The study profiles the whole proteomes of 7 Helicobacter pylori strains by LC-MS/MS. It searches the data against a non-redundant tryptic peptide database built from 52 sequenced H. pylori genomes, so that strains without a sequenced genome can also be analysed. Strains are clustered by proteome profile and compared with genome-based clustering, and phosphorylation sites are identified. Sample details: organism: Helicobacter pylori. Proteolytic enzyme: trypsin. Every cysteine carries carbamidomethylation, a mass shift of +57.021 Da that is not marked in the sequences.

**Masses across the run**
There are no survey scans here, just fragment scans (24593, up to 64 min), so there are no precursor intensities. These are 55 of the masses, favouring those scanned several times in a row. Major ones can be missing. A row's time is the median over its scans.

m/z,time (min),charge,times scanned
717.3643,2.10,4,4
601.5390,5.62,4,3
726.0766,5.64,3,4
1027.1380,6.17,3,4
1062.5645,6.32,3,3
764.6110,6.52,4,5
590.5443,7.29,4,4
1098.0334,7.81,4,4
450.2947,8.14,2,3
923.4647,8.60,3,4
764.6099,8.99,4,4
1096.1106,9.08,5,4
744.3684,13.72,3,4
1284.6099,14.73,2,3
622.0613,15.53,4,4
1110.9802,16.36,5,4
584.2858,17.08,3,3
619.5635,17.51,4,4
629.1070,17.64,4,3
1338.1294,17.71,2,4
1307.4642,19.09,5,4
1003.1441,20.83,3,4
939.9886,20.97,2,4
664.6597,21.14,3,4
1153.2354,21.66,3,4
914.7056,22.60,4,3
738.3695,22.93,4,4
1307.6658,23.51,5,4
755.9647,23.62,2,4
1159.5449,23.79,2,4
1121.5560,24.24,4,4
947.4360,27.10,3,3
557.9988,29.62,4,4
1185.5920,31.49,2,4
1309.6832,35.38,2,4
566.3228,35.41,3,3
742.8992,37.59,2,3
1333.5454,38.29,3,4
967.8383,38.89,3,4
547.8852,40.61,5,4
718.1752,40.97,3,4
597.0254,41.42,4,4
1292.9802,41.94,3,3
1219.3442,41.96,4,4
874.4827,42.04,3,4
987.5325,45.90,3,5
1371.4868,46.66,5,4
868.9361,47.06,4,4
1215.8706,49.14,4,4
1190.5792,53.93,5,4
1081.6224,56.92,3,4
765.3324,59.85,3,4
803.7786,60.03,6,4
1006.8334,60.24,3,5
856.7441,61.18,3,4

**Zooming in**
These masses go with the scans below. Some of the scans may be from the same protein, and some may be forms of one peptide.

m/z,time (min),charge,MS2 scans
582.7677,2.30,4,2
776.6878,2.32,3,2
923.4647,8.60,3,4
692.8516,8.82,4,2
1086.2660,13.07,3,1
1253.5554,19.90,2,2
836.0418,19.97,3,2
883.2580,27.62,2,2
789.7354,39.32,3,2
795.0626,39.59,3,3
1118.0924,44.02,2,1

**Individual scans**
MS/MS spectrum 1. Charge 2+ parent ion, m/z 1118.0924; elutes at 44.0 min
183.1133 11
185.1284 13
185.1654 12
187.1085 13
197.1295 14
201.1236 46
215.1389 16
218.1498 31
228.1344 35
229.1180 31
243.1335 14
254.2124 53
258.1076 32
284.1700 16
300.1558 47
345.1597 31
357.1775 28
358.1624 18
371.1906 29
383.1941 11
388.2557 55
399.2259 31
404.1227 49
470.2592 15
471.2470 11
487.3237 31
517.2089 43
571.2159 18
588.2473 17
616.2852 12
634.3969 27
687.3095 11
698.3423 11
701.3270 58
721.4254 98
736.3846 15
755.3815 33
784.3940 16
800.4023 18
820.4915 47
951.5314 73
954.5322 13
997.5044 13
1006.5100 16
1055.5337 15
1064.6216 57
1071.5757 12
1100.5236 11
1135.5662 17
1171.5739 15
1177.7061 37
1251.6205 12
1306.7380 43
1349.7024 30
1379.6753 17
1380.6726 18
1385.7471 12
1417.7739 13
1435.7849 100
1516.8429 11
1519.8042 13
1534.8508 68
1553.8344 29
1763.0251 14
Assignment: ALCENLVEELLMVSFVGIAK 99%
Annotated peaks: 218.1498 is y2, 388.2557 is y4, 487.3237 is y5, 634.3969 is y6, 721.4254 is y7, 820.4915 is y8, 951.5314 is y9, 1064.6216 is y10, 1177.7061 is y11, 1306.7380 is y12, 1435.7849 is y13, 1534.8508 is y14, 185.1284 is b2, 345.1597 is b3, 588.2473 is b5, 701.3270 is b6, 800.4023 is b7, 1171.5739 is b10, 201.1236 is y2-NH3, 1417.7739 is y13-H2O, 1516.8429 is y14-H2O, 571.2159 is b5-NH3, 187.1085 is int. VS, 215.1389 is int. EL-CO, 228.1344 is int. NL, 229.1180 is int. VE, 243.1335 is int. EL, 357.1775 is int. ENL, 358.1624 is int. VEE, 404.1227 is int. CEN, 471.2470 is int. LVEE, 517.2089 is int. LCEN

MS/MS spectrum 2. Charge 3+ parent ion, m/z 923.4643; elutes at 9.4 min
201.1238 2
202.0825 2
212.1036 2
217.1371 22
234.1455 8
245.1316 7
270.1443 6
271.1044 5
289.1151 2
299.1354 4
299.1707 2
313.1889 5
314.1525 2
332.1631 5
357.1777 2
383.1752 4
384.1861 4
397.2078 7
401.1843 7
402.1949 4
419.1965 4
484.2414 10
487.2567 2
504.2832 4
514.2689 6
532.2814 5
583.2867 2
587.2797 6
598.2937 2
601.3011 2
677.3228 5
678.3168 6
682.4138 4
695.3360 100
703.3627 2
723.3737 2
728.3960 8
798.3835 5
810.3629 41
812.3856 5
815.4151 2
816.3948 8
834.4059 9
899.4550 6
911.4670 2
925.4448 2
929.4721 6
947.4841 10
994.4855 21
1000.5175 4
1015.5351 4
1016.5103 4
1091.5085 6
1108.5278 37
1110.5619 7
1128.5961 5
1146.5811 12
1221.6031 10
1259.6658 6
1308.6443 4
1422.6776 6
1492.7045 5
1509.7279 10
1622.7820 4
Assignment: MLSSLSSQIAQISNSLNALDPNSYSK 99%
Annotated peaks: 234.1455 is y2, 397.2078 is y3, 484.2414 is y4, 695.3360 is y6, 810.3629 is y7, 994.4855 is y9, 1108.5278 is y10, 1221.6031 is y11, 1308.6443 is y12, 1422.6776 is y13, 1509.7279 is y14, 1622.7820 is y15, 245.1316 is b2, 332.1631 is b3, 419.1965 is b4, 532.2814 is b5, 834.4059 is b8, 947.4841 is b9, 1146.5811 is b11, 1259.6658 is b12, 677.3228 is y6-H2O, 678.3168 is y6-NH3, 1091.5085 is y10-NH3, 1492.7045 is y14-NH3, 314.1525 is b3-H2O, 401.1843 is b4-H2O, 514.2689 is b5-H2O, 601.3011 is b6-H2O, 816.3948 is b8-H2O, 929.4721 is b9-H2O, 1000.5175 is b10-H2O, 217.1371 is a2, 504.2832 is a5, 201.1238 is int. LS, 202.0825 is int. SN, 212.1036 is int. PN, 271.1044 is int. SNS-H2O, 289.1151 is int. SNS, 299.1354 is int. PNS, 299.1707 is int. LNA, 313.1889 is int. QIA

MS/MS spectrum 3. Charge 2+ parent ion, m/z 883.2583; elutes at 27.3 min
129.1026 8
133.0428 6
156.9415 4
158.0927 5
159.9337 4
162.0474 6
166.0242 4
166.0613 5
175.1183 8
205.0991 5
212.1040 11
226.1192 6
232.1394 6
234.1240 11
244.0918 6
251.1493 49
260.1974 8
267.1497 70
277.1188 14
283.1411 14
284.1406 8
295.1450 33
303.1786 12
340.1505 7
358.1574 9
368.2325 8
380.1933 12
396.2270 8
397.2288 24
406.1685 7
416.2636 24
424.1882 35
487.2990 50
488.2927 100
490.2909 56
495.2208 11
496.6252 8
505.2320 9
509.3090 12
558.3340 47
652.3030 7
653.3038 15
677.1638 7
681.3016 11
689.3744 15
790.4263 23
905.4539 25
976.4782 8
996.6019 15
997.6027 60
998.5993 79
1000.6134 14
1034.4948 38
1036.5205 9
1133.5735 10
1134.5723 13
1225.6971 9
Assignment: unknown

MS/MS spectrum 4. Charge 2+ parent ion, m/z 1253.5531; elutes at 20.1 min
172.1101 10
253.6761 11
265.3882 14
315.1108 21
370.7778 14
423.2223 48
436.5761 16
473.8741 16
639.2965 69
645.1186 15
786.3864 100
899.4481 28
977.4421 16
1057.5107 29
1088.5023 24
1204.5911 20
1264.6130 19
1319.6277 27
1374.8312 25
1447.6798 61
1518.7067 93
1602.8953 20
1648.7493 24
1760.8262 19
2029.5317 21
Assignment: DNTPGCTLEAQDFSALFSEFEK 90%
Annotated peaks: 423.2223 is y3, 639.2965 is y5, 899.4481 is y7, 1057.5107 is y9, 1204.5911 is y10, 1319.6277 is y11, 1447.6798 is y12, 1518.7067 is y13, 1760.8262 is y15, 1088.5023 is y19++, 315.1108 is int. PGC

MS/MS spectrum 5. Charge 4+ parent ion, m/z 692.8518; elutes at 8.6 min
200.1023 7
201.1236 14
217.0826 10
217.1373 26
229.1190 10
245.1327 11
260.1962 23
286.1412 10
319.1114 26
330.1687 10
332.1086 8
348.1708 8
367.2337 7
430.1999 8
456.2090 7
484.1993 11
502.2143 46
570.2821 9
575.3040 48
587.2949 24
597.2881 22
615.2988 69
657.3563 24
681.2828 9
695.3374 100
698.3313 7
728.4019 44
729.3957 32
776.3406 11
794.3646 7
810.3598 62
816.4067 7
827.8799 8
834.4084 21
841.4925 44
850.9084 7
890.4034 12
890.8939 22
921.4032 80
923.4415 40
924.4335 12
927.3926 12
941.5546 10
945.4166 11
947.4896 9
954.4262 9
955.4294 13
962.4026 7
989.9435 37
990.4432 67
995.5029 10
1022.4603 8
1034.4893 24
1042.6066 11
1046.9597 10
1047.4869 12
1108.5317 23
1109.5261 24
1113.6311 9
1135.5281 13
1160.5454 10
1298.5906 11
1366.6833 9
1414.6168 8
The same neutral mass as scan 2, in a different charge state. The peaks in common include that scan's b2, b8, b9, y6, y7 and y10.
Assignment: MLSSLSSQIAQISNSLNALDPNSYSK 90%
Annotated peaks: 695.3374 is y6, 348.1708 is y6++, 810.3598 is y7, 923.4415 is y8, 1108.5317 is y10, 245.1327 is b2, 834.4084 is b8, 947.4896 is b9, 816.4067 is b8-H2O, 217.1373 is a2, 1109.5261 is y10 isotope

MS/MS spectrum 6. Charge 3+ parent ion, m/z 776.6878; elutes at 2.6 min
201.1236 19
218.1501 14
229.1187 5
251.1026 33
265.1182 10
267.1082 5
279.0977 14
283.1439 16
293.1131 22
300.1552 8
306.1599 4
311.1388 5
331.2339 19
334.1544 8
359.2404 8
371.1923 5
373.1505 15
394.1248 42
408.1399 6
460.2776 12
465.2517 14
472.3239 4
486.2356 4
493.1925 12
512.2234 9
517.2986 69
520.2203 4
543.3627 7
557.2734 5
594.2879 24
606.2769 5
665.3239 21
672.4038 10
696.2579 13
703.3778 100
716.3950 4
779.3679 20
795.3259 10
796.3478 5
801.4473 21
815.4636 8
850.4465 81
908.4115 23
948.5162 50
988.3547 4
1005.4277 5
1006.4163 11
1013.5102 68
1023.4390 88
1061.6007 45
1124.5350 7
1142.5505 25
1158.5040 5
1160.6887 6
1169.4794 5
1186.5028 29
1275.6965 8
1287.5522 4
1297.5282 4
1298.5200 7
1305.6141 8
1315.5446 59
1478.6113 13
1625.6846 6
Assignment: DLVYEANEDYEHFWGELAK 90%
Annotated peaks: 218.1501 is y2, 331.2339 is y3, 460.2776 is y4, 517.2986 is y5, 703.3778 is y6, 850.4465 is y7, 229.1187 is b2, 1478.6113 is b12, 1625.6846 is b13, 201.1236 is a2, 300.1552 is int. GEL, 371.1923 is int. GELA, 373.1505 is int. WGE, 408.1399 is int. EDY, 486.2356 is int. WGEL, 520.2203 is int. FWGE
Probable second peptide in the scan: DYDVLFEEAIALR (2+, m/z 777.40): 279.0977 is b2, 359.2404 is y3, 394.1248 is b3, 472.3239 is y4, 493.1925 is b4, 543.3627 is y5, 606.2769 is b5, 672.4038 is y6, 801.4473 is y7, 948.5162 is y8, 1061.6007 is y9, 1275.6965 is y11

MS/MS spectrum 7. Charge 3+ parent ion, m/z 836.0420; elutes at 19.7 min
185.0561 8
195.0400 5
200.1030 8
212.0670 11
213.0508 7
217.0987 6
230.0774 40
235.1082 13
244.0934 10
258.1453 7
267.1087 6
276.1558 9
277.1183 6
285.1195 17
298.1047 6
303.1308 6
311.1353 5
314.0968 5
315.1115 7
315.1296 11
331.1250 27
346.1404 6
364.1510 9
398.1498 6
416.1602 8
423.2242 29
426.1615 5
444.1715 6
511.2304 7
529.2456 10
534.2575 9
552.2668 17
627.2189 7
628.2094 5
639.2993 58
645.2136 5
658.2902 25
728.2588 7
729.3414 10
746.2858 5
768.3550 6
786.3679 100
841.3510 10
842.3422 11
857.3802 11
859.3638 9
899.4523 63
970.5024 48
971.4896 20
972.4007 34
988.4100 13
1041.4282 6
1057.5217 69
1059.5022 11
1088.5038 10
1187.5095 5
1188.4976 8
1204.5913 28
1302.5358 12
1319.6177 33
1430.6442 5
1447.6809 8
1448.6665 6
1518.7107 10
The same neutral mass as scan 4, at another charge and at about the same time. Recurring here: scan 4's y5, y7, y9, y10, y11, y12, y13 and y19++.
Assignment: DNTPGCTLEAQDFSALFSEFEK 99%
Annotated peaks: 276.1558 is y2, 423.2242 is y3, 552.2668 is y4, 639.2993 is y5, 786.3679 is y6, 899.4523 is y7, 1057.5217 is y9, 1204.5913 is y10, 1319.6177 is y11, 1447.6809 is y12, 1518.7107 is y13, 1088.5038 is y19++, 230.0774 is b2, 331.1250 is b3, 746.2858 is b7, 859.3638 is b8, 988.4100 is b9, 1187.5095 is b11, 1302.5358 is b12, 258.1453 is y2-H2O, 534.2575 is y4-H2O, 768.3550 is y6-H2O, 1430.6442 is y12-NH3, 212.0670 is b2-H2O, 213.0508 is b2-NH3, 314.0968 is b3-NH3, 627.2189 is b6-H2O, 628.2094 is b6-NH3, 841.3510 is b8-H2O, 842.3422 is b8-NH3, 1041.4282 is b10-H2O, 303.1308 is a3, 200.1030 is int. AQ, 217.0987 is int. FS-H2O, 235.1082 is int. FS, 244.0934 is int. QD, 277.1183 is int. EF, 315.1115 is int. PGC, 315.1296 is int. AQD, 346.1404 is int. FSE-H2O, 364.1510 is int. FSE, 416.1602 is int. TPGC, 444.1715 is int. EAQD, 529.2456 is int. PGCTL, 658.2902 is int. PGCTLE

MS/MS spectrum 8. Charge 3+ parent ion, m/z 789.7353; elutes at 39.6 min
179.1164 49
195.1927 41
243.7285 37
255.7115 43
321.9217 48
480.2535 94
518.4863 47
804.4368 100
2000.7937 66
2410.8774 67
Assignment: TPFMLSVLLTSDEEGPGIFGTR 60%
Annotated peaks: 480.2535 is y4, 804.4368 is y8

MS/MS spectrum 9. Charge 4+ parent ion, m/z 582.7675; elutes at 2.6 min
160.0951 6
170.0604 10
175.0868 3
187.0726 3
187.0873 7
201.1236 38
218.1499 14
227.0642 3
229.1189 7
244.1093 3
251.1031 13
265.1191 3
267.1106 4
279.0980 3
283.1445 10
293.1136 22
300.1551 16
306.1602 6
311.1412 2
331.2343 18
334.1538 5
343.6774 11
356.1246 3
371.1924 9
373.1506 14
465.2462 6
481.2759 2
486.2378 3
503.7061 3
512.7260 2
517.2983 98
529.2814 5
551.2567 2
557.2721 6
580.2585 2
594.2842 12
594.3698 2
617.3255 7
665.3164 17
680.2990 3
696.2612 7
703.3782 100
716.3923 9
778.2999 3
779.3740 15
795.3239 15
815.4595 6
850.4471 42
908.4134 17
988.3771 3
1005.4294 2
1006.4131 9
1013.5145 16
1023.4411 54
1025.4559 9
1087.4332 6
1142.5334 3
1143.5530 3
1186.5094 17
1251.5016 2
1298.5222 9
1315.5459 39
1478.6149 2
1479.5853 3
The same neutral mass as scan 6, in a different charge state and at about the same time. Shared peaks include scan 6's b2, b12, y2, y3, y5, y6 and y7.
Assignment: DLVYEANEDYEHFWGELAK 90%
Annotated peaks: 218.1499 is y2, 331.2343 is y3, 517.2983 is y5, 703.3782 is y6, 850.4471 is y7, 229.1189 is b2, 1478.6149 is b12, 343.6774 is y6-NH3++, 201.1236 is a2, 187.0726 is int. GE, 244.1093 is int. WG, 251.1031 is int. DY-CO, 265.1191 is int. YE-CO, 267.1106 is int. EH, 279.0980 is int. DY, 293.1136 is int. YE, 300.1551 is int. GEL, 306.1602 is int. FW-CO, 334.1538 is int. FW, 371.1924 is int. GELA, 373.1506 is int. WGE, 486.2378 is int. WGEL
Probable second peptide in the scan: APLAQIAINAGYDGGVVVNEVQK (4+, m/z 582.32): 481.2759 is b5, 617.3255 is y5, 716.3923 is y6, 815.4595 is y7

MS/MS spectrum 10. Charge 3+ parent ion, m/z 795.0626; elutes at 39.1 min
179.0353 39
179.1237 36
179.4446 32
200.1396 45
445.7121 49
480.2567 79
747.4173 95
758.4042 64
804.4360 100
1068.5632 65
Assignment: TPFM(ox)LSVLLTSDEEGPGIFGTR 60%
Annotated peaks: 480.2567 is y4, 747.4173 is y7, 804.4360 is y8

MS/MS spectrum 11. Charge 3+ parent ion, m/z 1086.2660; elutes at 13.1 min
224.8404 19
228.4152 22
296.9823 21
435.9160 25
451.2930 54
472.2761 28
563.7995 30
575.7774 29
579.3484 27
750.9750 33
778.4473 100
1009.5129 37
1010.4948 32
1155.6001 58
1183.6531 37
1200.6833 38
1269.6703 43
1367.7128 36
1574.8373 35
Assignment: (pyro)-QILIQQALGSNNPIVYAHLPIILDETSGKK 60%
Annotated peaks: 1200.6833 is y11, 1183.6531 is y22++, 451.2930 is b4, 579.3484 is b5, 778.4473 is b7

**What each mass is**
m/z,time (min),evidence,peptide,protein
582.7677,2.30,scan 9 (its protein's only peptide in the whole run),DLVYEANEDYEHFWGELAK,a variant or close relative of acsA (rests on one peptide)
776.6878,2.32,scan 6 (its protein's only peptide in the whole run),DLVYEANEDYEHFWGELAK,a variant or close relative of acsA (rests on one peptide)
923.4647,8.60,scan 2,MLSSLSSQIAQISNSLNALDPNSYSK,Outer membrane beta-barrel protein (A0AB73QNK3)
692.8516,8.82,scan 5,MLSSLSSQIAQISNSLNALDPNSYSK,Outer membrane beta-barrel protein (A0AB73QNK3)
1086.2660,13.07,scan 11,(pyro)-QILIQQALGSNNPIVYAHLPIILDETSGKK (uncertain),"a variant or close relative of gltX2, if the peptide is right"
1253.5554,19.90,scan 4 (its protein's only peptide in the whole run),DNTPGCTLEAQDFSALFSEFEK,Putative peroxiredoxin bcp (A0ABD6QXB9) (rests on one peptide)
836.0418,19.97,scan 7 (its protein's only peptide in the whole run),DNTPGCTLEAQDFSALFSEFEK,Putative peroxiredoxin bcp (A0ABD6QXB9) (rests on one peptide)
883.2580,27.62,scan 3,not assigned,-
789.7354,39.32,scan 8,TPFMLSVLLTSDEEGPGIFGTR (uncertain),"a variant or close relative of dapE, if the peptide is right"
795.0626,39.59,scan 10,TPFM(ox)LSVLLTSDEEGPGIFGTR (uncertain),"a variant or close relative of dapE, if the peptide is right"
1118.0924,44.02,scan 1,ALCENLVEELLMVSFVGIAK,a variant or close relative of ileS